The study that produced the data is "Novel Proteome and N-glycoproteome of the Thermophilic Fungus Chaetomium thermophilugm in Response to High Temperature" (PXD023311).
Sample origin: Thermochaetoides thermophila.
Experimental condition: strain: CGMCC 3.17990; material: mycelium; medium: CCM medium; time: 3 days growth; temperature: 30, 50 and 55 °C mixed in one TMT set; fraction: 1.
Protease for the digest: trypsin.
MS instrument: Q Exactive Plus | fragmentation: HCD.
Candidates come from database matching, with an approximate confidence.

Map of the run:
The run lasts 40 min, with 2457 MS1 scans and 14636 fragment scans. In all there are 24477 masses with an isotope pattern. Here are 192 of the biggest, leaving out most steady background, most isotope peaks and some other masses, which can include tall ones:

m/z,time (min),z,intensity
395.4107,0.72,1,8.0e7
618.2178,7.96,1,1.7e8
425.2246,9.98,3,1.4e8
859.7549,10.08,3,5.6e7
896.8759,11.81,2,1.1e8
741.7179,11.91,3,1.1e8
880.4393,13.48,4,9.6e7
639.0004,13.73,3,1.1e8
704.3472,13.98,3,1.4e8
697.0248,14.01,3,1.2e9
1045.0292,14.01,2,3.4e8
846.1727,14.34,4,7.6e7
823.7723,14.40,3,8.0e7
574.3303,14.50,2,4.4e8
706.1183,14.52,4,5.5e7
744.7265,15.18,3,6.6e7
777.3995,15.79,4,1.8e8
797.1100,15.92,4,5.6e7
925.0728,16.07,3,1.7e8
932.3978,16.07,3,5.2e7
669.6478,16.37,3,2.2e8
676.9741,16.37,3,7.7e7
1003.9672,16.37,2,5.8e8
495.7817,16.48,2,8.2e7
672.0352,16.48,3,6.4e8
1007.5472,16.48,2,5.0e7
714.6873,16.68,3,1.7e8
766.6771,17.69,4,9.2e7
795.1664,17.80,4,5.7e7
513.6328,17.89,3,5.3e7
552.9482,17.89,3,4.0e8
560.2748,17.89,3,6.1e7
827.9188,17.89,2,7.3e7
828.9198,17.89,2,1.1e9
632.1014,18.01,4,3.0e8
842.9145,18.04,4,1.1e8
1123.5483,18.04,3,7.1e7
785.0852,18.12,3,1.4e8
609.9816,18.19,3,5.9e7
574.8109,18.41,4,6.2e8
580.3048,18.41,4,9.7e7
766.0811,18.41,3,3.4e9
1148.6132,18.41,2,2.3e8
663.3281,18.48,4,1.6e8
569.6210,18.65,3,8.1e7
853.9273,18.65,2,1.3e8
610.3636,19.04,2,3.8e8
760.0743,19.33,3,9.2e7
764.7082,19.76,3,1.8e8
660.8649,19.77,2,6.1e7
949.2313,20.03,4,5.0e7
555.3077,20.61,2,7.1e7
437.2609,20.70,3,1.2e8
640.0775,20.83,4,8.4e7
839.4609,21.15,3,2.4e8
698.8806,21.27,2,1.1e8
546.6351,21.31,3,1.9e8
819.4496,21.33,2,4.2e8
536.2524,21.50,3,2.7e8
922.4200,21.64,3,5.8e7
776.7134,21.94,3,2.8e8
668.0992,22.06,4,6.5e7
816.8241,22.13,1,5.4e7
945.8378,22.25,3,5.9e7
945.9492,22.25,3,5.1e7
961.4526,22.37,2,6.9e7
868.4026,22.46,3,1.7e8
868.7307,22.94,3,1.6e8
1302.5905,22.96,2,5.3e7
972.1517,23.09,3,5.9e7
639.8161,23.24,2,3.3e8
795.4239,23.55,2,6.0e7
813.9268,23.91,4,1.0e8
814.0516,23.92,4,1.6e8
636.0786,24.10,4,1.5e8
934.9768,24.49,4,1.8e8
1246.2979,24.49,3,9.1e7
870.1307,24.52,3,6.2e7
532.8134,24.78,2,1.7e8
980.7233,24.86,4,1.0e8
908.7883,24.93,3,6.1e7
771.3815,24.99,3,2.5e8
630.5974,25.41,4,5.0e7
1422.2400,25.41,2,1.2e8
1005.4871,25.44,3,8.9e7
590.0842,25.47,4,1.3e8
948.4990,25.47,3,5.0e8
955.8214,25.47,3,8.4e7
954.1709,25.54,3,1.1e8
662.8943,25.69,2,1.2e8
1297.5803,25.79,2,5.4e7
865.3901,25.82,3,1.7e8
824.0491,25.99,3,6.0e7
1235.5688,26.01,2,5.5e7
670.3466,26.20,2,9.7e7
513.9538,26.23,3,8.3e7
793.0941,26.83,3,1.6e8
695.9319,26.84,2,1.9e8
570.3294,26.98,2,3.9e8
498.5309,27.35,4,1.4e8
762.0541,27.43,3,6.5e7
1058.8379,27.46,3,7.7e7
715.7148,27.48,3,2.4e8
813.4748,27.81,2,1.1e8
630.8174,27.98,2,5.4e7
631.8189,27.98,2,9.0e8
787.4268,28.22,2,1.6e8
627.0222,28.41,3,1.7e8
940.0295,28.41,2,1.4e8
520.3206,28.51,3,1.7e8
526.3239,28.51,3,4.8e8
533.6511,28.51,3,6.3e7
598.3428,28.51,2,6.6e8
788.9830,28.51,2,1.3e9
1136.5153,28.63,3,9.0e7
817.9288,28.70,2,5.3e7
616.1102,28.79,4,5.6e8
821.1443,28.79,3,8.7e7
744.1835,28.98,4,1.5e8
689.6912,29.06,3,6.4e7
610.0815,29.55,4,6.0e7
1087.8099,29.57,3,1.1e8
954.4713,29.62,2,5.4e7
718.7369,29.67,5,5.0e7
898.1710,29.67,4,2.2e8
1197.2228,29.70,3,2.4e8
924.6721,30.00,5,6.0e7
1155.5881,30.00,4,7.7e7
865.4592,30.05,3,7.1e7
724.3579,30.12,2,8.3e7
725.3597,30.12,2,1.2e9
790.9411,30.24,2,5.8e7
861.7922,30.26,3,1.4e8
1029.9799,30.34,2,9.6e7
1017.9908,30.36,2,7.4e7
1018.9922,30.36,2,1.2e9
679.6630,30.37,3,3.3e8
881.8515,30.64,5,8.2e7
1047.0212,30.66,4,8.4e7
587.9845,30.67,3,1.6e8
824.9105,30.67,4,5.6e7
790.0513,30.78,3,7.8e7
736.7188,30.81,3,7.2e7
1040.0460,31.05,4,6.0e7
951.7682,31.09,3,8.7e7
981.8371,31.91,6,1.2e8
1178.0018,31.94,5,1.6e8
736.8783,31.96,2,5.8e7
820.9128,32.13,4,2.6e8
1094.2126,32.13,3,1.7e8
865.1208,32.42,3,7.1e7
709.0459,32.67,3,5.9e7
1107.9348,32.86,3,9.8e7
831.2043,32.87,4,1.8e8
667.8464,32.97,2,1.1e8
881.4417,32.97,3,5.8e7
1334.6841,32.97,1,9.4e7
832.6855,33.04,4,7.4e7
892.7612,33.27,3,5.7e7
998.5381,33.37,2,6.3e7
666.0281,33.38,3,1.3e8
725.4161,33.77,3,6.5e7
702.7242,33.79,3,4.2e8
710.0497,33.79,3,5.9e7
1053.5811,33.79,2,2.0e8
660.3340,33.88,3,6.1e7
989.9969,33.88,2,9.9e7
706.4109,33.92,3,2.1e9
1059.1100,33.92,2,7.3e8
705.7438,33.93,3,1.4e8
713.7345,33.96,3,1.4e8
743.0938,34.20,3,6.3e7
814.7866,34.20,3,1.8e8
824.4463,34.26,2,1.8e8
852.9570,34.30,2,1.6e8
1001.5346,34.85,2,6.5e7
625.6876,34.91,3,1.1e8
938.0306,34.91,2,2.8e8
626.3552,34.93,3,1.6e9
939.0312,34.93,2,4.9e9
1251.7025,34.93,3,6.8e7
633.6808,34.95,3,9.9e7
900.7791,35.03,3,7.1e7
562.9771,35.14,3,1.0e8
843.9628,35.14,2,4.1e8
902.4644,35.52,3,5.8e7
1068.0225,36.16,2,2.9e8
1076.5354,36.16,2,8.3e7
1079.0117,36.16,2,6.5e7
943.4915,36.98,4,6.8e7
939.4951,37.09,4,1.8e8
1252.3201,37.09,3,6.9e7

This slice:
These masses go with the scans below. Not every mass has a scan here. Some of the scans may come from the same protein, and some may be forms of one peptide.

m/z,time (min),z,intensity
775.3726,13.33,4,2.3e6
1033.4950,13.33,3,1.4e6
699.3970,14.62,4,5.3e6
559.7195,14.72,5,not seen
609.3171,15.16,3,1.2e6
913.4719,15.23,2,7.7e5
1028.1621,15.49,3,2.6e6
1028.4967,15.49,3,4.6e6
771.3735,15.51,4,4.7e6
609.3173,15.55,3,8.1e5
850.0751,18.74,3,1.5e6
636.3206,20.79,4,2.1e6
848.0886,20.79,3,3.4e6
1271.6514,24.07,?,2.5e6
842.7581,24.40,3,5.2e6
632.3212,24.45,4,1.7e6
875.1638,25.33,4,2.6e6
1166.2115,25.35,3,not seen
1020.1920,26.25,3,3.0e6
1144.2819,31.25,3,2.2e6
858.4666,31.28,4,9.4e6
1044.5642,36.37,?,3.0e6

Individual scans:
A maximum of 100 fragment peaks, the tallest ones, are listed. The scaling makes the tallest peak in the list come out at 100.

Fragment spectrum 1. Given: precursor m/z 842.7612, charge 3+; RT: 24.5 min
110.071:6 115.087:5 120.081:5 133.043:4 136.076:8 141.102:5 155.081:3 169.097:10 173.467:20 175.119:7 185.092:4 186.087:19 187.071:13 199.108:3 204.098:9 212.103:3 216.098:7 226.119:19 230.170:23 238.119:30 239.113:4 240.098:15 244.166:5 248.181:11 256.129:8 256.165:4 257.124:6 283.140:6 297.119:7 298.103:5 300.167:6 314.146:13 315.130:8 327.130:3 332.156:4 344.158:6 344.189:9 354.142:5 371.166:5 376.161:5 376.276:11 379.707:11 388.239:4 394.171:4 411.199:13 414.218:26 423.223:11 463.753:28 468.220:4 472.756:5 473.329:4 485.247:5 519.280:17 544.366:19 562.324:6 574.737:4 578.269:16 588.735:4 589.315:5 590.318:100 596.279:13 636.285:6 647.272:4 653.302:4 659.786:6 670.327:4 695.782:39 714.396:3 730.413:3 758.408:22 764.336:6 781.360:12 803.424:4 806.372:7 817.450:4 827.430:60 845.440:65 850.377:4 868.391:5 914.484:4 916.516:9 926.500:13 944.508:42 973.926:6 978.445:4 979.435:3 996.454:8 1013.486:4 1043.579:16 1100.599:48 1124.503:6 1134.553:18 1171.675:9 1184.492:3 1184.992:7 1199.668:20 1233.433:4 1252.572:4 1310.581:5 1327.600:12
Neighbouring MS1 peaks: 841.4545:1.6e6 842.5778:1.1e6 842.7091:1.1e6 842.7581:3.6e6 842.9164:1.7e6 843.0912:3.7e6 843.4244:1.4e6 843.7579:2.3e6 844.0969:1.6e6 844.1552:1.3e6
Likeliest peptide: (+229.16)-GTMAPASVVGVPQGQGQGQSQQQG
Probability correct: 90%
Other possibilities: none close
Interpreted peaks: 186.087 y2-H2O; 187.071 y2-NH3; 204.098 y2; 230.170 tag ion; 238.119 PAS-H2O internal; 256.129 PAS internal; 256.165 VVG internal; 283.140 PQG internal; 314.146 y3-H2O; 315.130 y3-NH3; 332.156 y3; 344.158 QSQ internal; 371.166 QGQG internal; 388.239 b2; 411.199 PQGQ internal; 468.220 PQGQG internal; 519.280 b3; 562.324 a4; 590.318 b4; 596.279 PQGQGQ internal; 730.413 a6; 758.408 b6; 817.450 a7; 827.430 b7-H2O; 845.440 b7; 916.516 a8; 926.500 b8-H2O; 944.508 b8; 1043.579 b9; 1100.599 b10; 1171.675 a11; 1199.668 b11; 1310.581 y13-NH3; 1327.600 y13

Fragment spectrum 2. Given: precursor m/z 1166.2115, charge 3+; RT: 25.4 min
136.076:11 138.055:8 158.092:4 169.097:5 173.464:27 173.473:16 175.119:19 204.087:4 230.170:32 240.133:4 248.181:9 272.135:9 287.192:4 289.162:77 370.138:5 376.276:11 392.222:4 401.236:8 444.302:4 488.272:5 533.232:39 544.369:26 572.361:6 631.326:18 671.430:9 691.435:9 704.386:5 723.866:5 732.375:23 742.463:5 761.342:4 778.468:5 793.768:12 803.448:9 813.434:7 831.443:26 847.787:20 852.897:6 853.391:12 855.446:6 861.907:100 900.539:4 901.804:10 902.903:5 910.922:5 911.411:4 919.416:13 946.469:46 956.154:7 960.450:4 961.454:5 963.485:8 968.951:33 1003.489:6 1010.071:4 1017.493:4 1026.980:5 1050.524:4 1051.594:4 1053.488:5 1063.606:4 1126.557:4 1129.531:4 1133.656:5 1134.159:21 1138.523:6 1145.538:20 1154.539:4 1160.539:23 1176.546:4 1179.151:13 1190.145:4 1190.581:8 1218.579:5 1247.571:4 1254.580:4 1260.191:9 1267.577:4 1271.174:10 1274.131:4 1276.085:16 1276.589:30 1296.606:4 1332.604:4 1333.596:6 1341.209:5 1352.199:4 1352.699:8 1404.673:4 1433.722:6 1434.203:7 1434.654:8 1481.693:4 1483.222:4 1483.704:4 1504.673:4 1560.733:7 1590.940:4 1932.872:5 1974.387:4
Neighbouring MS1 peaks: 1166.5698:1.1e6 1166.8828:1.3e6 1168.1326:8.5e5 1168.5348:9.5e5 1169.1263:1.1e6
Likeliest peptide: (+229.16)-GNTETVN(+0.98)GNTNLDVN(+0.98)GNSYRPSSILDEDNR
Probability correct: 98%
Other possibilities: none close
Interpreted peaks: 136.076 Imm-Y; 158.092 y1-NH3; 175.119 y1; 230.170 tag ion; 272.135 y2-NH3; 287.192 b1; 289.162 y2; 401.236 b2; 533.232 y4; 631.326 b4; 732.375 b5; 761.342 y6; 803.448 a6; 813.434 b6-H2O; 831.443 b6; 852.897 y15-H2O^2+; 853.391 y15-NH3^2+; 861.907 y15^2+; 919.416 y16^2+; 946.469 b7; 960.450 y17-NH3^2+; 961.454 y8; 968.951 y17^2+; 1003.489 b8; 1145.538 y10; 1160.539 precursor-NH3^3+; 1176.546 b20^2+; 1190.581 a10; 1218.579 b10; 1247.571 y22^2+; 1267.577 y23-NH3^2+; 1276.085 y23^2+; 1276.589 y23^2+ isotope; 1333.596 y24^2+; 1560.733 b13

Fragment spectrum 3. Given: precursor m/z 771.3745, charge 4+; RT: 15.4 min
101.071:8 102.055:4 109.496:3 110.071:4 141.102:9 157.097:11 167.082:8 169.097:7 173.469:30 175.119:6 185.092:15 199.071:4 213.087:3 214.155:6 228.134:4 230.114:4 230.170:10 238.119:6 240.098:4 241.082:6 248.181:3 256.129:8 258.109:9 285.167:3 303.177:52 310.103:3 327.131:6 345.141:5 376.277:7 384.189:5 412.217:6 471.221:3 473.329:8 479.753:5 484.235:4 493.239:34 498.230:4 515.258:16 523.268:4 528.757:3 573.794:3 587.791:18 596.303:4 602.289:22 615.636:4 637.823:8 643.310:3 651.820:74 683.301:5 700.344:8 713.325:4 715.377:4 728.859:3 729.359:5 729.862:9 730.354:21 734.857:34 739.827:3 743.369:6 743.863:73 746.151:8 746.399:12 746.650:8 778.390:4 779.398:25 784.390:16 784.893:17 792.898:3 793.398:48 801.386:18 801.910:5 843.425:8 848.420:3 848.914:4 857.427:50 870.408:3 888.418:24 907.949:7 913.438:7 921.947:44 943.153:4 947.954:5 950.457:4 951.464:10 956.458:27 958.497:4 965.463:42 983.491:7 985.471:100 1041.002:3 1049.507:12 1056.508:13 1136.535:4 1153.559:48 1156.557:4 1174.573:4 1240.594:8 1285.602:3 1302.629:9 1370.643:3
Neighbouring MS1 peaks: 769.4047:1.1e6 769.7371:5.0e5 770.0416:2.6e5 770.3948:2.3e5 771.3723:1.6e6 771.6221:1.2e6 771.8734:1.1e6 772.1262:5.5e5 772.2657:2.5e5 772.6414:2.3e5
Likeliest peptide: (+229.16)-MQSRPESEQPSVQESPAPSAQSPDQR
Probability correct: 99%
Other possibilities: none close
Interpreted peaks: 101.071 Imm-Q; 102.055 Imm-E; 141.102 PA-CO internal; 157.097 PS-CO internal; 167.082 PS-H2O internal; 169.097 PA internal; 175.119 y1; 185.092 PS internal; 213.087 PD internal; 228.134 VQ internal; 230.114 EQ-CO internal; 230.170 tag ion; 238.119 SPA-H2O internal; 240.098 EQ-H2O internal; 256.129 SPA internal; 258.109 EQ internal; 285.167 y2-H2O; 303.177 y2; 327.131 SEQ-H2O internal; 345.141 SEQ internal; 384.189 PSAQ internal; 412.217 QPSV internal; 471.221 PSAQS internal; 479.753 b6^2+; 484.235 y9-H2O^2+; 493.239 y9^2+; 498.230 y4-NH3; 515.258 y4; 523.268 b7^2+; 528.757 y10^2+; 587.791 b8^2+; 602.289 y5; 643.310 b9-NH3^2+; 651.820 b9^2+; 700.344 b10^2+; 713.325 y6-NH3; 715.377 b4-NH3; 730.354 y6; 734.857 b11-H2O^2+; 743.863 b11^2+; 784.390 b12-H2O^2+; 784.893 b12-H2O^2+ isotope; 793.398 b12^2+; 801.386 y7; 848.420 b13-H2O^2+; 848.914 b13-NH3^2+; 857.427 b13^2+; 870.408 y8-H2O; 888.418 y8; 913.438 b14-NH3^2+; 921.947 b14^2+; 956.458 b15-H2O^2+; 958.497 b6; 965.463 b15^2+; 985.471 y9; 1041.002 b17-NH3^2+; 1049.507 b17^2+; 1056.508 y10; 1136.535 y11-NH3; 1153.559 y11; 1156.557 b8-H2O; 1174.573 b8; 1240.594 y12; 1285.602 b9-NH3; 1302.629 b9

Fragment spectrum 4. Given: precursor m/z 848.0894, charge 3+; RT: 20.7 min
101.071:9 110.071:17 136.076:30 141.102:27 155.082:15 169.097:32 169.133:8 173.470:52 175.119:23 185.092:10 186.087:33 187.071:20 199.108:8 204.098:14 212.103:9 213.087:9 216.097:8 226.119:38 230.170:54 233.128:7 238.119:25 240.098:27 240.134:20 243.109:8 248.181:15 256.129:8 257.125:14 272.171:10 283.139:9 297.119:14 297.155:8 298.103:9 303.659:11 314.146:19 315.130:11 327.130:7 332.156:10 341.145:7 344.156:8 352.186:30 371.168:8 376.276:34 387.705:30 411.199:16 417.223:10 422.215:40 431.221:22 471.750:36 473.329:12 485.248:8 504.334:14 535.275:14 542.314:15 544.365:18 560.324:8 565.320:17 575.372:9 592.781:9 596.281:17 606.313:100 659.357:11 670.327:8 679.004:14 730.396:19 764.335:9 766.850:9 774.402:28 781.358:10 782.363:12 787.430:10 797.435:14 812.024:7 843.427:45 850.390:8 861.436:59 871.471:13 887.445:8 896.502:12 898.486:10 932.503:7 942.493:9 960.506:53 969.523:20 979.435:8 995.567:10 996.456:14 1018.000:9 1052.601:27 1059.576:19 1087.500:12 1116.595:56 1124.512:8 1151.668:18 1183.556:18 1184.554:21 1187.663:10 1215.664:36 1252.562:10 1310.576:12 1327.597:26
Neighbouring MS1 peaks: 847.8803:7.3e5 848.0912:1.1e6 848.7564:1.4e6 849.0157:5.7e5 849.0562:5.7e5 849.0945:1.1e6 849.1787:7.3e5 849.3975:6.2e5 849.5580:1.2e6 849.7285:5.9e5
Against scan 1, the neutral mass is about 15.98 Da heavier. Recurring here: scan 1's y2, y3 and y13. Shifted by that mass: scan 1's b3 to 535.275, b4 to 606.313, b6 to 774.402, b7 to 861.436, b8 to 960.506.
Likeliest peptide: (+229.16)-GTM(+15.99)APASVVGVPQGQGQGQSQQQG
Probability correct: 90%
Other possibilities: none close
Interpreted peaks: 101.071 Imm-Q; 186.087 y2-H2O; 187.071 y2-NH3; 204.098 y2; 230.170 tag ion; 238.119 PAS-H2O internal; 240.134 APA internal; 243.109 GQG internal; 256.129 PAS internal; 283.139 PQG internal; 314.146 y3-H2O; 315.130 y3-NH3; 332.156 y3; 344.156 QSQ internal; 371.168 QGQG internal; 411.199 PQGQ internal; 535.275 b3; 542.314 b4-CH4SO; 596.281 PQGQGQ internal; 606.313 b4; 774.402 b6; 797.435 b7-CH4SO; 843.427 b7-H2O; 861.436 b7; 896.502 b8-CH4SO; 932.503 a8; 942.493 b8-H2O; 960.506 b8; 995.567 b9-CH4SO; 1052.601 b10-CH4SO; 1059.576 b9; 1116.595 b10; 1151.668 b11-CH4SO; 1187.663 a11; 1215.664 b11; 1310.576 y13-NH3; 1327.597 y13

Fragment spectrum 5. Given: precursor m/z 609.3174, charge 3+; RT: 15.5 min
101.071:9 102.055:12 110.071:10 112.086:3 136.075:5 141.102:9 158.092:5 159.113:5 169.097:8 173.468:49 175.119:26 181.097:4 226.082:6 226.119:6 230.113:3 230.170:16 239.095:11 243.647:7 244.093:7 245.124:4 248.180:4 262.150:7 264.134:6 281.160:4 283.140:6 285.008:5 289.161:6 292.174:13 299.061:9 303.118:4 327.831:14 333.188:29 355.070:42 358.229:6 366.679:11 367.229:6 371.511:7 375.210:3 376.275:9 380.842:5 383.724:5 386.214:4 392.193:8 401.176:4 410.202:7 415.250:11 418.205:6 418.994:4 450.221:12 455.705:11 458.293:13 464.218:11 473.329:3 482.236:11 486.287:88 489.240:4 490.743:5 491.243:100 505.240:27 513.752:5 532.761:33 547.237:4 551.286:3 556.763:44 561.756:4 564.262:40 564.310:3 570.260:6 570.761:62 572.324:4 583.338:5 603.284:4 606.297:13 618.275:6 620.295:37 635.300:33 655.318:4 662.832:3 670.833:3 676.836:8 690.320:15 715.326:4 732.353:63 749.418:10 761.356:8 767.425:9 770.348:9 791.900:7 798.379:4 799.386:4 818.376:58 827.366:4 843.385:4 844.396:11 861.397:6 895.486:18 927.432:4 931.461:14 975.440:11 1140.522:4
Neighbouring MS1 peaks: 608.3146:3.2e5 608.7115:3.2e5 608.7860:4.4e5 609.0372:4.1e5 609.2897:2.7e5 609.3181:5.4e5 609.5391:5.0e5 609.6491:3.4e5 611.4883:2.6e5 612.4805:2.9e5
Likeliest peptide: (+229.16)-QGAPPSQLGASNAAGDR
Probability correct: 99%
Other possibilities: none close
Interpreted peaks: 101.071 Imm-Q; 112.086 Imm-R-NH3; 158.092 y1-NH3; 175.119 y1; 226.119 GAP internal; 230.170 tag ion; 244.093 AGD internal; 245.124 y5^2+; 358.229 b1; 401.176 y4-NH3; 410.202 PPSQ internal; 415.250 b2; 418.205 y4; 458.293 a3; 486.287 b3; 489.240 y5; 583.338 b4; 603.284 y6; 670.833 y14^2+; 690.320 y7; 749.418 b6-H2O; 761.356 y8; 767.425 b6; 818.376 y9; 895.486 b7; 931.461 y10

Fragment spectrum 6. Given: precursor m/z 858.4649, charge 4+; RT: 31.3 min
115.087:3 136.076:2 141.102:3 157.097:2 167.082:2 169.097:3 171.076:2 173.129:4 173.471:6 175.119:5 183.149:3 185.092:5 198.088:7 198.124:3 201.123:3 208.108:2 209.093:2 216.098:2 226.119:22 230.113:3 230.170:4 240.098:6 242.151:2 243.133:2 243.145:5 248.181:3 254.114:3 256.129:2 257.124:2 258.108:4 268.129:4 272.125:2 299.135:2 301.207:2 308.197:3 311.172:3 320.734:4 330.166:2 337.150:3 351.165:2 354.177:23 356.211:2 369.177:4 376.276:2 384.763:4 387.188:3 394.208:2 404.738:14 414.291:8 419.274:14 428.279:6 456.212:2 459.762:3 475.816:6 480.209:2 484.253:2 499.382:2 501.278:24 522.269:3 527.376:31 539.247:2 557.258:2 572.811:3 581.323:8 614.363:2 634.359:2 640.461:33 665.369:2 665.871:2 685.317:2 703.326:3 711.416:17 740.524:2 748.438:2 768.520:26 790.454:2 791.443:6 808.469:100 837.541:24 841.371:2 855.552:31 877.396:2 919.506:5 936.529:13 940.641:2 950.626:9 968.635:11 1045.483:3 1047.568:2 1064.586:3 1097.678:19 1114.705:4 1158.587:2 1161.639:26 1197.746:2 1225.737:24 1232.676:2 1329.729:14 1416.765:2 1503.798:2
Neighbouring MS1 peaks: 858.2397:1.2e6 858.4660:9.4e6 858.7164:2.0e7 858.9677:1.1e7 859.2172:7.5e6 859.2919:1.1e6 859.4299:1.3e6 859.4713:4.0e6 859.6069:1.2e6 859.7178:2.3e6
Likeliest peptide: (+229.16)-ALLLQSIEQPSTTSTQSSPAPQQPPLPSAAR
Probability correct: 99%
Other possibilities: none close
Interpreted peaks: 141.102 PA-CO internal; 157.097 PS-CO internal; 167.082 PS-H2O internal; 169.097 PA internal; 173.129 SI-CO internal; 175.119 y1; 185.092 PS internal; 198.088 QS-H2O internal; 198.124 QP-CO internal; 201.123 SI internal; 216.098 QS internal; 226.119 QP internal; 230.113 TQ internal; 230.170 tag ion; 240.098 EQ-H2O internal; 242.151 LQ internal; 243.133 IE internal; 254.114 SSP-H2O internal; 256.129 SPA internal; 257.124 QQ internal; 258.108 EQ internal; 272.125 SSP internal; 301.207 b1; 308.197 PPL internal; 330.166 SIE internal; 354.177 PQQ internal; 356.211 y7^2+; 387.188 PSTT internal; 394.208 PAPQ internal; 404.738 y8^2+; 414.291 b2; 459.762 y9-H2O^2+; 484.253 y5-NH3; 499.382 a3; 501.278 y5; 522.269 PAPQQ internal; 527.376 b3; 572.811 y11-NH3^2+; 581.323 y11^2+; 614.363 y6; 640.461 b4; 665.369 y13^2+; 665.871 y13^2+ isotope; 711.416 y7; 740.524 a5; 768.520 b5; 790.454 y8-H2O; 791.443 y8-NH3; 808.469 y8; 837.541 b6-H2O; 855.552 b6; 919.506 y9-NH3; 936.529 y9; 940.641 a7; 950.626 b7-H2O; 968.635 b7; 1047.568 y10-NH3; 1064.586 y10; 1097.678 b8; 1158.587 y23-H2O^2+; 1161.639 y11; 1197.746 a9; 1225.737 b9; 1232.676 y12; 1329.729 y13; 1416.765 y14; 1503.798 y15

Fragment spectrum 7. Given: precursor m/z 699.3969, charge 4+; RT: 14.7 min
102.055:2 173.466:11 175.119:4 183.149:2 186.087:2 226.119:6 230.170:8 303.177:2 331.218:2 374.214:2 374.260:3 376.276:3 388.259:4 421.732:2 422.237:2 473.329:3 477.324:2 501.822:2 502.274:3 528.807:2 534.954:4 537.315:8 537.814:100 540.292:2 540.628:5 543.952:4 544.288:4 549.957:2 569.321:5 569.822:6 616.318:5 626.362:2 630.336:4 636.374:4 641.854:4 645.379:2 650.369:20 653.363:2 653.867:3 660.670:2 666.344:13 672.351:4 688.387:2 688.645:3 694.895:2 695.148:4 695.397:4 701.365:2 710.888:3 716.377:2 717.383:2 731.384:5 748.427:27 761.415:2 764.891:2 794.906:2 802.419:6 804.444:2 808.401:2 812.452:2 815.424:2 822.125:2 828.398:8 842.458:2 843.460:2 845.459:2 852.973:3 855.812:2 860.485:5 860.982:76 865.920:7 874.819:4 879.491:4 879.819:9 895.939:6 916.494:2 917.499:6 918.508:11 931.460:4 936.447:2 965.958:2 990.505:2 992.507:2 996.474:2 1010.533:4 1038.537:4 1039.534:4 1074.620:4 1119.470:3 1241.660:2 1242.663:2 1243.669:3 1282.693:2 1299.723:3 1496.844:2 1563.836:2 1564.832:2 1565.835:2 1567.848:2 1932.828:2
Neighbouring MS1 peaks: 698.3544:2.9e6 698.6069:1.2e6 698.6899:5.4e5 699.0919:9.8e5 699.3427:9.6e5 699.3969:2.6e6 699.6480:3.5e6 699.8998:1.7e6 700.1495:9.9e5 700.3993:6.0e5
Likeliest peptide: (+229.16)-TSK(+229.16)PSDPQPVPQRPNTETK(+229.16)
Probability correct: 99%
Other possibilities: none close
Interpreted peaks: 102.055 Imm-E; 226.119 PQ internal; 230.170 tag ion; 331.218 b1; 376.276 y1; 388.259 b3^2+; 422.237 PQPV internal; 477.324 y2; 528.807 b6-H2O^2+; 537.814 b6^2+; 626.362 b13^3+; 641.854 b8-NH3^2+; 650.369 b8^2+; 694.895 precursor-H2O^4+; 695.148 precursor-NH3^4+; 695.397 precursor-NH3^4+ isotope; 748.427 b10^2+; 812.452 y12^2+; 822.125 y18^3+; 860.982 b12^2+; 918.508 y6; 1010.533 y16^2+; 1074.620 b6; 1282.693 b8-NH3; 1299.723 b8

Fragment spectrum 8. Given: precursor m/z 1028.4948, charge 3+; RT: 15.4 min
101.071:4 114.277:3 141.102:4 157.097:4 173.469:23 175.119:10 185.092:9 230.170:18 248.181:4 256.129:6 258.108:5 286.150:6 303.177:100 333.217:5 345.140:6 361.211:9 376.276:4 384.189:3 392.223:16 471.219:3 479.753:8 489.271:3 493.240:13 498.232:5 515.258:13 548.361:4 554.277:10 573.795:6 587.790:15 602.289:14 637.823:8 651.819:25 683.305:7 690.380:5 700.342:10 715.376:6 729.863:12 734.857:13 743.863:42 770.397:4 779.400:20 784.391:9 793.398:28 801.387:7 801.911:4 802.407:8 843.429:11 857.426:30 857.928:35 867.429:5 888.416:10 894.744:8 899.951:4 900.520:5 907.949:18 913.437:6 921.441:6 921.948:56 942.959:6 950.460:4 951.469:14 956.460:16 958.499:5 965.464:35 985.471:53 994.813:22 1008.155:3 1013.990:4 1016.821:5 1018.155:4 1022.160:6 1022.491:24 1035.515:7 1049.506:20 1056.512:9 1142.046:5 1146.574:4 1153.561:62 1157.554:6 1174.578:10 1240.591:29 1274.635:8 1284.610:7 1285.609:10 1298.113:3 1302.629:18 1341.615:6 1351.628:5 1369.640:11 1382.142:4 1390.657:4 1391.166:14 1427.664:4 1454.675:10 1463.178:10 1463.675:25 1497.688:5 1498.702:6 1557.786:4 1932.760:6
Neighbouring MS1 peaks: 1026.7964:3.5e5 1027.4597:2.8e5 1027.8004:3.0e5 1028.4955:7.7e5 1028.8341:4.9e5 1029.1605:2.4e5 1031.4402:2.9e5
Likeliest peptide: (+229.16)-MQSRPESEQPSVQESPAPSAQSPDQR as its M+1 isotope
Probability correct: 99%
Other possibilities: none close
Interpreted peaks: 101.071 Imm-Q; 157.097 PS-CO internal; 175.119 y1; 185.092 PS internal; 230.170 tag ion; 256.129 SPA internal; 258.108 EQ internal; 286.150 y2-NH3; 303.177 y2; 333.217 a1; 345.140 SEQ internal; 361.211 b1; 384.189 PSAQ internal; 471.219 PSAQS internal; 479.753 b6^2+; 489.271 b2; 493.240 y9^2+; 498.232 y4-NH3; 515.258 y4; 587.790 b8^2+; 602.289 y5; 651.819 b9^2+; 700.342 b10^2+; 715.376 b4-NH3; 734.857 b11-H2O^2+; 743.863 b11^2+; 784.391 b12-H2O^2+; 793.398 b12^2+; 801.387 y7; 857.426 b13^2+; 857.928 b13^2+ isotope; 888.416 y8; 913.437 b14-NH3^2+; 921.948 b14^2+; 956.460 b15-H2O^2+; 958.499 b6; 965.464 b15^2+; 985.471 y9; 1013.990 b16^2+; 1022.160 precursor-H2O^3+; 1022.491 precursor-NH3^3+; 1049.506 b17^2+; 1056.512 y10; 1146.574 a8; 1153.561 y11; 1157.554 b8-NH3; 1174.578 b8; 1240.591 y12; 1274.635 a9; 1284.610 b22^2+; 1285.609 b9-NH3; 1302.629 b9; 1351.628 y13-H2O; 1369.640 y13; 1382.142 b24-NH3^2+; 1390.657 b24^2+; 1391.166 b24^2+ isotope; 1454.675 b25^2+; 1497.688 y14; 1498.702 y14 isotope

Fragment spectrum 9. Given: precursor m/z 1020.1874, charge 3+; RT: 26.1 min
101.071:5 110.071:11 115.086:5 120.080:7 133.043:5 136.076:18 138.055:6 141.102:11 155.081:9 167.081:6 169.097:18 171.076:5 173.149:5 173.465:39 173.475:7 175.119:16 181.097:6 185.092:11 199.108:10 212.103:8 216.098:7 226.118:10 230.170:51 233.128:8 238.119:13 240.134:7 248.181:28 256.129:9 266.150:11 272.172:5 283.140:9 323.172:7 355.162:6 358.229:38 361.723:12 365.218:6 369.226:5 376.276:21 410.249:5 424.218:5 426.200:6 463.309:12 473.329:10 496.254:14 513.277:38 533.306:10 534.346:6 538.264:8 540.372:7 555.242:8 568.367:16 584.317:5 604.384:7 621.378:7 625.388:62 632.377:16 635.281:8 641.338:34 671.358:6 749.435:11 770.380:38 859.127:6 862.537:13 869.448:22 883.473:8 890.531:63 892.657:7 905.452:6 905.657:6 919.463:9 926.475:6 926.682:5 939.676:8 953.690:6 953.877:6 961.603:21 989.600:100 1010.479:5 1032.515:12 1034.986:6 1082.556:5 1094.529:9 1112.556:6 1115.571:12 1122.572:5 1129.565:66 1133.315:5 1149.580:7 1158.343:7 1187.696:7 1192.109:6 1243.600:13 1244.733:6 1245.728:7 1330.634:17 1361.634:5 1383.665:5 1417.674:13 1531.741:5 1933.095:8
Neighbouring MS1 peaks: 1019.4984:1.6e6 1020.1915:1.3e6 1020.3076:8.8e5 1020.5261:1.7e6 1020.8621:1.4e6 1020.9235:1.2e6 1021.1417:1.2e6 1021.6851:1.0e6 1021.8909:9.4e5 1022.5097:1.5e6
Likeliest peptide: (+229.16)-QPLGPPAVPTGPANNSSNPYVEGAPSGPR as its M+1 isotope
Probability correct: 70%
Other possibilities: (+229.16)-QPLGPPAVPTGPAN(+0.98)NSSNPYVEGAPSGPR (confidence 15%); (+229.16)-QPLGPPAVPTGPANN(+0.98)SSNPYVEGAPSGPR (confidence 10%)
Either deamidation, or the instrument picked a heavier isotope.
Interpreted peaks, taking the likeliest candidate: 101.071 Imm-Q; 136.076 Imm-Y; 141.102 PA-CO internal; 155.081 GP internal; 167.081 PS-H2O internal; 169.097 PA internal; 175.119 y1; 181.097 PT-H2O internal; 185.092 PS internal; 199.108 PT internal; 212.103 NP internal; 226.118 GPA internal; 230.170 tag ion; 238.119 PTG-H2O internal; 256.129 PTG internal; 266.150 PPA internal; 272.172 y2; 283.140 PAN internal; 323.172 GPPA internal; 355.162 EGAP internal; 358.229 b1; 365.218 PLGP internal; 424.218 PTGPA internal; 496.254 y5-NH3; 513.277 y5; 533.306 PLGPPA internal; 538.264 PTGPAN internal; 540.372 a3; 568.367 b3; 584.317 y6; 625.388 b4; 641.338 y7; 770.380 y8; 862.537 a7; 869.448 y9; 890.531 b7; 961.603 a8; 989.600 b8; 1032.515 y10; 1034.986 y21^2+; 1129.565 y11; 1187.696 b10; 1243.600 y12; 1244.733 b11; 1245.728 b11 isotope; 1330.634 y13; 1417.674 y14

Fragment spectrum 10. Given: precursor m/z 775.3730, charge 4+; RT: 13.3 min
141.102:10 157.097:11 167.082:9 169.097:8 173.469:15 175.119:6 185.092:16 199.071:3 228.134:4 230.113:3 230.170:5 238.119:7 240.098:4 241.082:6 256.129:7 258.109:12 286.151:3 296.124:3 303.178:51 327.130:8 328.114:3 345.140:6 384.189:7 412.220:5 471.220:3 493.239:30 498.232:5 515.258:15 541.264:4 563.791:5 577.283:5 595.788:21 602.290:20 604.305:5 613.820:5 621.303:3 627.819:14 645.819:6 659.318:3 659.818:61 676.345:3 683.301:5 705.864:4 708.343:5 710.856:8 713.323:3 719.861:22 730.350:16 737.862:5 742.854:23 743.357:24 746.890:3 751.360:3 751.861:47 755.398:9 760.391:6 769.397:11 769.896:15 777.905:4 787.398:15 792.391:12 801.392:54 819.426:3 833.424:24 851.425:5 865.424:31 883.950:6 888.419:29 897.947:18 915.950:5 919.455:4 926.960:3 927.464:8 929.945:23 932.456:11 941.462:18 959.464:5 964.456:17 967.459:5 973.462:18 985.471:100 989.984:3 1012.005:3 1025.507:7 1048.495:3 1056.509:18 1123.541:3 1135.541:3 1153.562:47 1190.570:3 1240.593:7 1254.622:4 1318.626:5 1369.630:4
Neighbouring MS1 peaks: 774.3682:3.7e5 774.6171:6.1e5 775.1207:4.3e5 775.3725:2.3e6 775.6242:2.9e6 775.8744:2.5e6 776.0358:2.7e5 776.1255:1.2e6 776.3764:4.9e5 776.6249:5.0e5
Relative to scan 3, this peptide measures about 15.99 Da heavier. The peaks in common include scan 3's y6, y7, y8, y9, y9^2+, y10, y11 and y12. Moved by the same mass, divided by the ion's charge: scan 3's b8 to 1190.570, b8^2+ to 595.788, b9 to 1318.626, b9^2+ to 659.818, b10^2+ to 708.343.
Likeliest peptide: (+229.16)-M(+15.99)QSRPESEQPSVQESPAPSAQSPDQR
Probability correct: 99%
Other possibilities: none close
Interpreted peaks: 141.102 PA-CO internal; 157.097 PS-CO internal; 167.082 PS-H2O internal; 169.097 PA internal; 175.119 y1; 185.092 PS internal; 228.134 VQ internal; 230.113 EQ-CO internal; 230.170 tag ion; 238.119 SPA-H2O internal; 240.098 EQ-H2O internal; 256.129 SPA internal; 258.109 EQ internal; 286.151 y2-NH3; 303.178 y2; 327.130 SEQ-H2O internal; 345.140 SEQ internal; 384.189 PSAQ internal; 412.220 QPSV internal; 471.220 PSAQS internal; 493.239 y9^2+; 498.232 y4-NH3; 515.258 y4; 541.264 PSVQE internal; 577.283 y11^2+; 595.788 b8^2+; 602.290 y5; 659.818 b9^2+; 708.343 b10^2+; 713.323 y6-NH3; 730.350 y6; 742.854 b11-H2O^2+; 743.357 b11-H2O^2+ isotope; 751.861 b11^2+; 792.391 b12-H2O^2+; 801.392 y7; 865.424 b13^2+; 888.419 y8; 929.945 b14^2+; 964.456 b15-H2O^2+; 967.459 y9-H2O; 973.462 b15^2+; 985.471 y9; 1048.495 b17-H2O^2+; 1056.509 y10; 1135.541 y11-H2O; 1153.562 y11; 1190.570 b8; 1240.593 y12; 1254.622 b9-CH4SO; 1318.626 b9; 1369.630 y13

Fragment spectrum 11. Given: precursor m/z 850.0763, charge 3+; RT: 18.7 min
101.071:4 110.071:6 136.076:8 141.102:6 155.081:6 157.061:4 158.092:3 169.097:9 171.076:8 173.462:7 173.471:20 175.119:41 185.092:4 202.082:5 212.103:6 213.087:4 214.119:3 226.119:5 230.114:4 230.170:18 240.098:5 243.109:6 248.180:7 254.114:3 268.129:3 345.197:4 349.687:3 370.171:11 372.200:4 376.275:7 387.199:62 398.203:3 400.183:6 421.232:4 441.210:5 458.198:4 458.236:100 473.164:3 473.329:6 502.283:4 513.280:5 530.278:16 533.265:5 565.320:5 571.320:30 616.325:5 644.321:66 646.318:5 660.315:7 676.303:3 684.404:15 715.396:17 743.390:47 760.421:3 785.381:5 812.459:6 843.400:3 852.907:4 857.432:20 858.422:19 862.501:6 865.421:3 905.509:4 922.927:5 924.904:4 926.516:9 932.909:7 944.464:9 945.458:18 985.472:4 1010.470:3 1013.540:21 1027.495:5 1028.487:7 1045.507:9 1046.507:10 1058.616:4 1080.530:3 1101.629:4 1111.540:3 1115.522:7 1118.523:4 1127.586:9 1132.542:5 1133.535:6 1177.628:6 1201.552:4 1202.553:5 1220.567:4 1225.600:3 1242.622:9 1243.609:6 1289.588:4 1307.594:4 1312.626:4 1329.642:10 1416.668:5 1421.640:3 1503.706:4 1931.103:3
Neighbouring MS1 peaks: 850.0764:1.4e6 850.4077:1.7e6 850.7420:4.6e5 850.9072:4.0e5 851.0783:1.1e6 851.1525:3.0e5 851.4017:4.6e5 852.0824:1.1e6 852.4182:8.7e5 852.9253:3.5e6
Likeliest peptide: (+229.16)-DNANVNSTSSSN(+0.98)NSNQLIAPDR
Probability correct: 75%
Other possibilities: (+229.16)-DNANVNSTSSSNN(+0.98)SNQLIAPDR (confidence 15%)
Same sequence; the site is what is uncertain.
Interpreted peaks, taking the likeliest candidate: 101.071 Imm-Q; 141.102 AP-CO internal; 158.092 y1-NH3; 169.097 AP internal; 175.119 y1; 185.092 PD-CO internal; 202.082 NS internal; 213.087 PD internal; 214.119 NV internal; 230.170 tag ion; 243.109 NQ internal; 345.197 b1; 370.171 y3-NH3; 387.199 y3; 441.210 y4-NH3; 458.236 y4; 502.283 a3; 530.278 b3; 571.320 y5; 616.325 a4; 644.321 b4; 684.404 y6; 715.396 a5; 743.390 b5; 812.459 y7; 857.432 b6; 944.464 b7; 1013.540 y9; 1027.495 b8-H2O; 1028.487 b8-NH3; 1045.507 b8; 1046.507 b8 isotope; 1115.522 b9-NH3; 1127.586 y10; 1132.542 b9; 1202.553 b10-NH3; 1289.588 b11-NH3; 1329.642 y12; 1416.668 y13; 1421.640 b12; 1503.706 y14

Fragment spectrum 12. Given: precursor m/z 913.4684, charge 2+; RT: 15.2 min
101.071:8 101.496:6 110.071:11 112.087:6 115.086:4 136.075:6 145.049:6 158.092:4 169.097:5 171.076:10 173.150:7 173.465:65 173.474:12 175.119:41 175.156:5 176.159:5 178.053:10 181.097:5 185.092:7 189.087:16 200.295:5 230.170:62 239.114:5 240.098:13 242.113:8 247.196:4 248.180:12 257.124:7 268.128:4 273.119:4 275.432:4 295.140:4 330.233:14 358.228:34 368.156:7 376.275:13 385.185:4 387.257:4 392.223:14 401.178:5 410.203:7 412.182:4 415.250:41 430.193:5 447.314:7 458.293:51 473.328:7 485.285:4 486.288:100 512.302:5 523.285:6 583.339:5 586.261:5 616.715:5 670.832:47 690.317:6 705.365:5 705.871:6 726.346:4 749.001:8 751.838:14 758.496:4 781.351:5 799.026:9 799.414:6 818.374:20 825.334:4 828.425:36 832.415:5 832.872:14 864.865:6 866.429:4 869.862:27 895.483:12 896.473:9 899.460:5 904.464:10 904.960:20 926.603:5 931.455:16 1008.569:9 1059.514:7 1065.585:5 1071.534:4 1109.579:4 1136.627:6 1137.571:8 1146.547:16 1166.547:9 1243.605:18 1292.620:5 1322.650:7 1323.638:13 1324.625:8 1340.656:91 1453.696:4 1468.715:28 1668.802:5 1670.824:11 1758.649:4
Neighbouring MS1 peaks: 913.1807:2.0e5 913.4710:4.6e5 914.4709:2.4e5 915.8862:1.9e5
Same neutral mass as scan 5, at another charge and at about the same time. Recurring here: that scan's b3, b4, b7, y1, y7, y9, y10 and y14^2+.
Likeliest peptide: (+229.16)-QGAPPSQLGASNAAGDR
Probability correct: 99%
Other possibilities: none close
Interpreted peaks: 101.071 Imm-Q; 112.087 Imm-R-NH3; 158.092 y1-NH3; 169.097 AP internal; 175.119 y1; 185.092 PS internal; 230.170 tag ion; 257.124 NAA internal; 273.119 y2-NH3; 330.233 a1; 358.228 b1; 387.257 a2; 401.178 y4-NH3; 410.203 PPSQ internal; 415.250 b2; 458.293 a3; 486.288 b3; 523.285 PPSQL internal; 583.339 b4; 586.261 y6-NH3; 670.832 y14^2+; 690.317 y7; 726.346 y16-NH3^2+; 818.374 y9; 895.483 b7; 904.464 precursor-H2O^2+; 904.960 precursor-NH3^2+; 931.455 y10; 1008.569 b8; 1059.514 y11; 1065.585 b9; 1136.627 b10; 1146.547 y12; 1243.605 y13; 1322.650 y14-H2O; 1323.638 y14-NH3; 1340.656 y14; 1468.715 y16

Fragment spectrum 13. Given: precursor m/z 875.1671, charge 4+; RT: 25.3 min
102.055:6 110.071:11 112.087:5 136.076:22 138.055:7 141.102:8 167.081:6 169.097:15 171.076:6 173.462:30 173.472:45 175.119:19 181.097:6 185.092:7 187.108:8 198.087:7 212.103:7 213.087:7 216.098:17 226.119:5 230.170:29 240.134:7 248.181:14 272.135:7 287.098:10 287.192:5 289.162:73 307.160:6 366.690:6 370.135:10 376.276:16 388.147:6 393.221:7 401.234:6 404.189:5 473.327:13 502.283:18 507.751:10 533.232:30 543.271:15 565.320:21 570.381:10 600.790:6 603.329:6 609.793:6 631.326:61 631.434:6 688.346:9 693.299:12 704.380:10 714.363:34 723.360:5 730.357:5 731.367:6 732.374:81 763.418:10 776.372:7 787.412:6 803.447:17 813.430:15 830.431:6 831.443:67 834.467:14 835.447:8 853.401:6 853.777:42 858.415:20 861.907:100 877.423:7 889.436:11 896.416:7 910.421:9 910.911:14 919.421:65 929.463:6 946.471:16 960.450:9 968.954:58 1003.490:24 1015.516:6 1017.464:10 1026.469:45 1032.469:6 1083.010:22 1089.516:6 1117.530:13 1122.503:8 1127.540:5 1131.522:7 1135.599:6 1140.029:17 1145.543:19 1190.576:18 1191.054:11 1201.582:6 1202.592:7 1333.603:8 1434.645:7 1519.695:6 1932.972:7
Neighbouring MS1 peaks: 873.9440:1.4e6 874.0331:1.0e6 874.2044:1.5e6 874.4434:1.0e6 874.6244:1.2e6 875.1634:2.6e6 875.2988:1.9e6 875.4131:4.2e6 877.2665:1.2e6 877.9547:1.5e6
Likeliest peptide: (+229.16)-GNTETVNGNTNLDVN(+0.98)GNSYRPSSILDEDNR as its M+2 isotope
Probability correct: 75%
Other possibilities: (+229.16)-GNTETVN(+0.98)GNTNLDVNGNSYRPSSILDEDNR as its M+2 isotope (confidence 15%)
Interpreted peaks, taking the likeliest candidate: 102.055 Imm-E; 112.087 Imm-R-NH3; 136.076 Imm-Y; 167.081 PS-H2O internal; 175.119 y1; 185.092 PS internal; 198.087 NT-H2O internal; 216.098 NT internal; 230.170 tag ion; 272.135 y2-NH3; 287.098 N(+0.98)GN internal; 287.192 b1; 289.162 y2; 401.234 b2; 404.189 y3; 502.283 b3; 533.232 y4; 603.329 a4; 631.326 b4; 704.380 a5; 714.363 b5-H2O; 732.374 b5; 776.372 y13^2+; 803.447 a6; 813.430 b6-H2O; 831.443 b6; 853.401 y15-NH3^2+; 861.907 y15^2+; 910.421 y16-H2O^2+; 910.911 y16-NH3^2+; 919.421 y16^2+; 960.450 y17-NH3^2+; 968.954 y17^2+; 1017.464 y18-H2O^2+; 1026.469 y18^2+; 1032.469 y28^3+; 1083.010 y19^2+; 1127.540 y10-H2O; 1131.522 y20-NH3^2+; 1140.029 y20^2+; 1145.543 y10

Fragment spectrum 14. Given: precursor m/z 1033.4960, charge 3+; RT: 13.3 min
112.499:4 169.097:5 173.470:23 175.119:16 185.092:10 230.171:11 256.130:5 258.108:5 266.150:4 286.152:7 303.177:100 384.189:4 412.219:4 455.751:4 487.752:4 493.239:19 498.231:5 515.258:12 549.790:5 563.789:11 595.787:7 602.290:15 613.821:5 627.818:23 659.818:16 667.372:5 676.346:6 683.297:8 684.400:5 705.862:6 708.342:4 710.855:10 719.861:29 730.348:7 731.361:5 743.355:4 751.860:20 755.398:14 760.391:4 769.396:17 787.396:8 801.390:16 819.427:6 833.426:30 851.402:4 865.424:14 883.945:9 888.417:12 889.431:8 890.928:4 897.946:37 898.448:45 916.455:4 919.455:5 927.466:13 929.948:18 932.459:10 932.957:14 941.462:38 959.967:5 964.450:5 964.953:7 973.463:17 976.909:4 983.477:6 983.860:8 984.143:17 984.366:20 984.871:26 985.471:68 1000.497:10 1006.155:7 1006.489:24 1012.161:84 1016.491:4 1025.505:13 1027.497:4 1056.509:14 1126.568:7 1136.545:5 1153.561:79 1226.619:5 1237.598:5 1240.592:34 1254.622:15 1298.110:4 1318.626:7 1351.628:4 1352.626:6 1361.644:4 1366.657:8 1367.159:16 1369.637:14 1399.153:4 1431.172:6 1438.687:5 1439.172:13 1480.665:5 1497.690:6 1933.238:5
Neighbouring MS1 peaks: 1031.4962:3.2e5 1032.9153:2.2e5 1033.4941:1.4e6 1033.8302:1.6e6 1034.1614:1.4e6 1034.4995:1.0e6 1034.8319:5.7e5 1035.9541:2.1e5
Same neutral mass as scan 10, at another charge and at about the same time. The peaks in common include scan 10's y7, y8, y9, y9^2+, y10, y11, y12 and y13.
Likeliest peptide: (+229.16)-M(+15.99)QSRPESEQPSVQESPAPSAQSPDQR
Probability correct: 99%
Other possibilities: none close
Interpreted peaks: 169.097 PA internal; 175.119 y1; 185.092 PS internal; 230.171 tag ion; 256.130 SPA internal; 258.108 EQ internal; 266.150 PAP internal; 286.152 y2-NH3; 303.177 y2; 384.189 PSAQ internal; 412.219 QPSV internal; 487.752 b6^2+; 493.239 y9^2+; 498.231 y4-NH3; 515.258 y4; 595.787 b8^2+; 602.290 y5; 659.818 b9^2+; 684.400 b4-CH4SO; 708.342 b10^2+; 730.348 y6; 751.860 b11^2+; 801.390 y7; 865.424 b13^2+; 888.417 y8; 890.928 y17^2+; 929.948 b14^2+; 964.450 b15-H2O^2+; 964.953 b15-NH3^2+; 973.463 b15^2+; 985.471 y9; 1012.161 precursor-CH4SO^3+; 1027.497 precursor-H2O^3+; 1056.509 y10; 1126.568 b8-CH4SO; 1153.561 y11; 1240.592 y12; 1254.622 b9-CH4SO; 1318.626 b9; 1351.628 y13-H2O; 1352.626 y13-H2O isotope; 1361.644 y25^2+; 1369.637 y13; 1480.665 y14-NH3; 1497.690 y14

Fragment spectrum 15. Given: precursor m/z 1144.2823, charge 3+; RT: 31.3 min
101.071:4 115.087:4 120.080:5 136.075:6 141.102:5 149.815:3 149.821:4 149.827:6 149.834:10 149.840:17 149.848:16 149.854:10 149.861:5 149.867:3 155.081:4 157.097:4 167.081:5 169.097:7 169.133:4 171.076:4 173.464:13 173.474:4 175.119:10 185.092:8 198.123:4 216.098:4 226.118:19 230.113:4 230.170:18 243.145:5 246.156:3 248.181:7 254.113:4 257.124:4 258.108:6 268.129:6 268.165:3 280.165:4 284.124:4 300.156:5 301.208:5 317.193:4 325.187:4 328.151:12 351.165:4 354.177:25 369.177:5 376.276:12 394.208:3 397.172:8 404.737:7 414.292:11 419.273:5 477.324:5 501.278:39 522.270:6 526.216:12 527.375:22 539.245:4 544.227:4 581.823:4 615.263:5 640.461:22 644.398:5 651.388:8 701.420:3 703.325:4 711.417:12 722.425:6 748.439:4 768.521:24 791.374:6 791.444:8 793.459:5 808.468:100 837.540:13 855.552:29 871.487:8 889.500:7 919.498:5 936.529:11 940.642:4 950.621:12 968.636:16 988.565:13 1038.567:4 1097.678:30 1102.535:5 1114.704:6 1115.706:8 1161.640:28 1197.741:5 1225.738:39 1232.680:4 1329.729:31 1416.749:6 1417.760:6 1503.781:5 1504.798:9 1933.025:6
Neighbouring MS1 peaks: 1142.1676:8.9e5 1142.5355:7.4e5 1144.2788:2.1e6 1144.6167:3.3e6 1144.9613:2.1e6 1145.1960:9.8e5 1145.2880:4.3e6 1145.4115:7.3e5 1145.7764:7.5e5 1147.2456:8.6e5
Same neutral mass as scan 6, in a different charge state and at about the same time. The peaks in common include scan 6's y8, y8^2+, y9, y11, y12, y13, y14 and y15.
Likeliest peptide: (+229.16)-ALLLQSIEQPSTTSTQSSPAPQQPPLPSAAR
Probability correct: 99%
Other possibilities: none close
Interpreted peaks: 101.071 Imm-Q; 141.102 PA-CO internal; 157.097 PS-CO internal; 167.081 PS-H2O internal; 169.097 PA internal; 175.119 y1; 185.092 PS internal; 198.123 QP-CO internal; 216.098 QS internal; 226.118 QP internal; 230.113 TQ internal; 230.170 tag ion; 246.156 y2; 257.124 QQ internal; 258.108 EQ internal; 301.208 b1; 317.193 y3; 354.177 PQQ internal; 394.208 PAPQ internal; 404.737 y8^2+; 414.292 b2; 501.278 y5; 522.270 PAPQQ internal; 527.375 b3; 640.461 b4; 711.417 y7; 768.521 b5; 791.444 y8-NH3; 808.468 y8; 837.540 b6-H2O; 855.552 b6; 919.498 y9-NH3; 936.529 y9; 940.642 a7; 950.621 b7-H2O; 968.636 b7; 1097.678 b8; 1161.640 y11; 1197.741 a9; 1225.738 b9; 1232.680 y12; 1329.729 y13; 1416.749 y14; 1417.760 y14 isotope; 1503.781 y15

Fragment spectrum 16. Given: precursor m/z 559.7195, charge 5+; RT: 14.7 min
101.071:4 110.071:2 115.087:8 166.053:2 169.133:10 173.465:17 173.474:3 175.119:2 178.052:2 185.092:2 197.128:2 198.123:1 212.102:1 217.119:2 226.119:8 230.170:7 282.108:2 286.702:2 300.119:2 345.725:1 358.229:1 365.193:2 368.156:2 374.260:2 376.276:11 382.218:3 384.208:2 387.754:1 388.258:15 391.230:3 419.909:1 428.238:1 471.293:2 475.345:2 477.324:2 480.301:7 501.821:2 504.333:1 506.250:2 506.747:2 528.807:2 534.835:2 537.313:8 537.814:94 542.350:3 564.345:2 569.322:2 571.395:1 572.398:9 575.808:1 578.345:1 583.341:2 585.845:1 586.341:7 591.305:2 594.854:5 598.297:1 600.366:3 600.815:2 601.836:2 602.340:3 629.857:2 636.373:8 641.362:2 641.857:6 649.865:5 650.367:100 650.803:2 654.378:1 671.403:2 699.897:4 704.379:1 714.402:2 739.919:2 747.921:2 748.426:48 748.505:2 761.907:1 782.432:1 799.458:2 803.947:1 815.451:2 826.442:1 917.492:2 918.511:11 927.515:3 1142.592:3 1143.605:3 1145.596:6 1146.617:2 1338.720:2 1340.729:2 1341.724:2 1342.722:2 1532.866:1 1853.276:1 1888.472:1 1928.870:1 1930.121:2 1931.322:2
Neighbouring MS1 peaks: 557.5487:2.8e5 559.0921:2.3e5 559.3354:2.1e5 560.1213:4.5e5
The same neutral mass as scan 7, in a different charge state and at about the same time. The peaks in common include scan 7's b3^2+, b6^2+, b8^2+, b10^2+, y1, y2 and y6.
Likeliest peptide: (+229.16)-TSK(+229.16)PSDPQPVPQRPNTETK(+229.16)
Probability correct: 98%
Other possibilities: none close
Interpreted peaks: 101.071 Imm-Q; 169.133 PV-CO internal; 185.092 PS internal; 197.128 PV internal; 198.123 PQ-CO internal; 212.102 PN internal; 226.119 PQ internal; 230.170 tag ion; 282.108 PSD-H2O internal; 300.119 PSD internal; 376.276 y1; 382.218 PQR internal; 388.258 b3^2+; 471.293 b5-H2O^2+; 477.324 y2; 480.301 b5^2+; 528.807 b6-H2O^2+; 537.814 b6^2+; 542.350 SK(+229.16)P internal; 578.345 PVPQR internal; 586.341 b7^2+; 601.836 y8^2+; 641.362 b8-H2O^2+; 641.857 b8-NH3^2+; 650.367 b8^2+; 699.897 y10^2+; 739.919 b10-NH3^2+; 748.426 b10^2+; 803.947 y12-NH3^2+; 918.511 y6

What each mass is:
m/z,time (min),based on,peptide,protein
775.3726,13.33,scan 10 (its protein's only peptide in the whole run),(+229.16)-M(+15.99)QSRPESEQPSVQESPAPSAQSPDQR,C2H2-type domain-containing protein (G0SA95) (rests on one peptide)
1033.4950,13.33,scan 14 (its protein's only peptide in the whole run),(+229.16)-M(+15.99)QSRPESEQPSVQESPAPSAQSPDQR,C2H2-type domain-containing protein (G0SA95) (rests on one peptide)
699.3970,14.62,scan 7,(+229.16)-TSK(+229.16)PSDPQPVPQRPNTETK(+229.16),Leucine rich repeat domain-containing protein (G0SHA7)
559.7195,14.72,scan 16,(+229.16)-TSK(+229.16)PSDPQPVPQRPNTETK(+229.16),Leucine rich repeat domain-containing protein (G0SHA7)
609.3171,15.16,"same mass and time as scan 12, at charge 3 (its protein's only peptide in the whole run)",(+229.16)-QGAPPSQLGASNAAGDR,SAP domain-containing protein (G0S6C9) (rests on one peptide)
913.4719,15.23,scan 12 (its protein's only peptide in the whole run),(+229.16)-QGAPPSQLGASNAAGDR,SAP domain-containing protein (G0S6C9) (rests on one peptide)
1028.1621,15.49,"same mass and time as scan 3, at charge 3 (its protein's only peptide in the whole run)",(+229.16)-MQSRPESEQPSVQESPAPSAQSPDQR,C2H2-type domain-containing protein (G0SA95) (rests on one peptide)
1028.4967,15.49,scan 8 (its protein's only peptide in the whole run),(+229.16)-MQSRPESEQPSVQESPAPSAQSPDQR as its M+1 isotope,C2H2-type domain-containing protein (G0SA95) (rests on one peptide)
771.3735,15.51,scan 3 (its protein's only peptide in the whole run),(+229.16)-MQSRPESEQPSVQESPAPSAQSPDQR,C2H2-type domain-containing protein (G0SA95) (rests on one peptide)
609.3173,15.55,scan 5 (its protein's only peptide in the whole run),(+229.16)-QGAPPSQLGASNAAGDR,SAP domain-containing protein (G0S6C9) (rests on one peptide)
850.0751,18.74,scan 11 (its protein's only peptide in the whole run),(+229.16)-DNANVNSTSSSN(+0.98)NSNQLIAPDR (site uncertain),Cell division control protein (G0SAM6) (rests on one peptide)
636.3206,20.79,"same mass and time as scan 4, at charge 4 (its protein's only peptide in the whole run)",(+229.16)-GTM(+15.99)APASVVGVPQGQGQGQSQQQG,Transcription factor BYE1 (G0SEK8) (rests on one peptide)
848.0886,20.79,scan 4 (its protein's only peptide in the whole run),(+229.16)-GTM(+15.99)APASVVGVPQGQGQGQSQQQG,Transcription factor BYE1 (G0SEK8) (rests on one peptide)
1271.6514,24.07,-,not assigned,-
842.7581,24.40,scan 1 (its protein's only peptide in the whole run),(+229.16)-GTMAPASVVGVPQGQGQGQSQQQG,Transcription factor BYE1 (G0SEK8) (rests on one peptide)
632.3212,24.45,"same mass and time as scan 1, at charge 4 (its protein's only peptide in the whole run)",(+229.16)-GTMAPASVVGVPQGQGQGQSQQQG,Transcription factor BYE1 (G0SEK8) (rests on one peptide)
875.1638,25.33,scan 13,(+229.16)-GNTETVNGNTNLDVN(+0.98)GNSYRPSSILDEDNR as its M+2 isotope (uncertain),Leucine rich repeat domain-containing protein (G0SHA7)
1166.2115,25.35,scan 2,(+229.16)-GNTETVN(+0.98)GNTNLDVN(+0.98)GNSYRPSSILDEDNR,Leucine rich repeat domain-containing protein (G0SHA7)
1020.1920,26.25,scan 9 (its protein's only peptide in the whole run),(+229.16)-QPLGPPAVPTGPANNSSNPYVEGAPSGPR as its M+1 isotope (uncertain),SAP domain-containing protein (G0S6C9) (rests on one peptide)
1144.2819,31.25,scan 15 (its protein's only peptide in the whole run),(+229.16)-ALLLQSIEQPSTTSTQSSPAPQQPPLPSAAR,mRNA 3'-end-processing protein RNA14 (G0S2D8) (rests on one peptide)
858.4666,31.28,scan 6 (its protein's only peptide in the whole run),(+229.16)-ALLLQSIEQPSTTSTQSSPAPQQPPLPSAAR,mRNA 3'-end-processing protein RNA14 (G0S2D8) (rests on one peptide)
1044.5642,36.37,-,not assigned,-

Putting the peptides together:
- Scans 2, 7, 13 and 16: 2 peptides of Leucine rich repeat domain-containing protein (CTHT_0069340, G0SHA7, Chaetomium thermophilum). These scans cover residues 727-745 and 802-831 of its 903 residues.
- Scans 5, 9 and 12: 2 peptides of SAP domain-containing protein (CTHT_0034470, G0S6C9, Chaetomium thermophilum). These scans cover residues 371-399 and 408-424 of its 595 residues.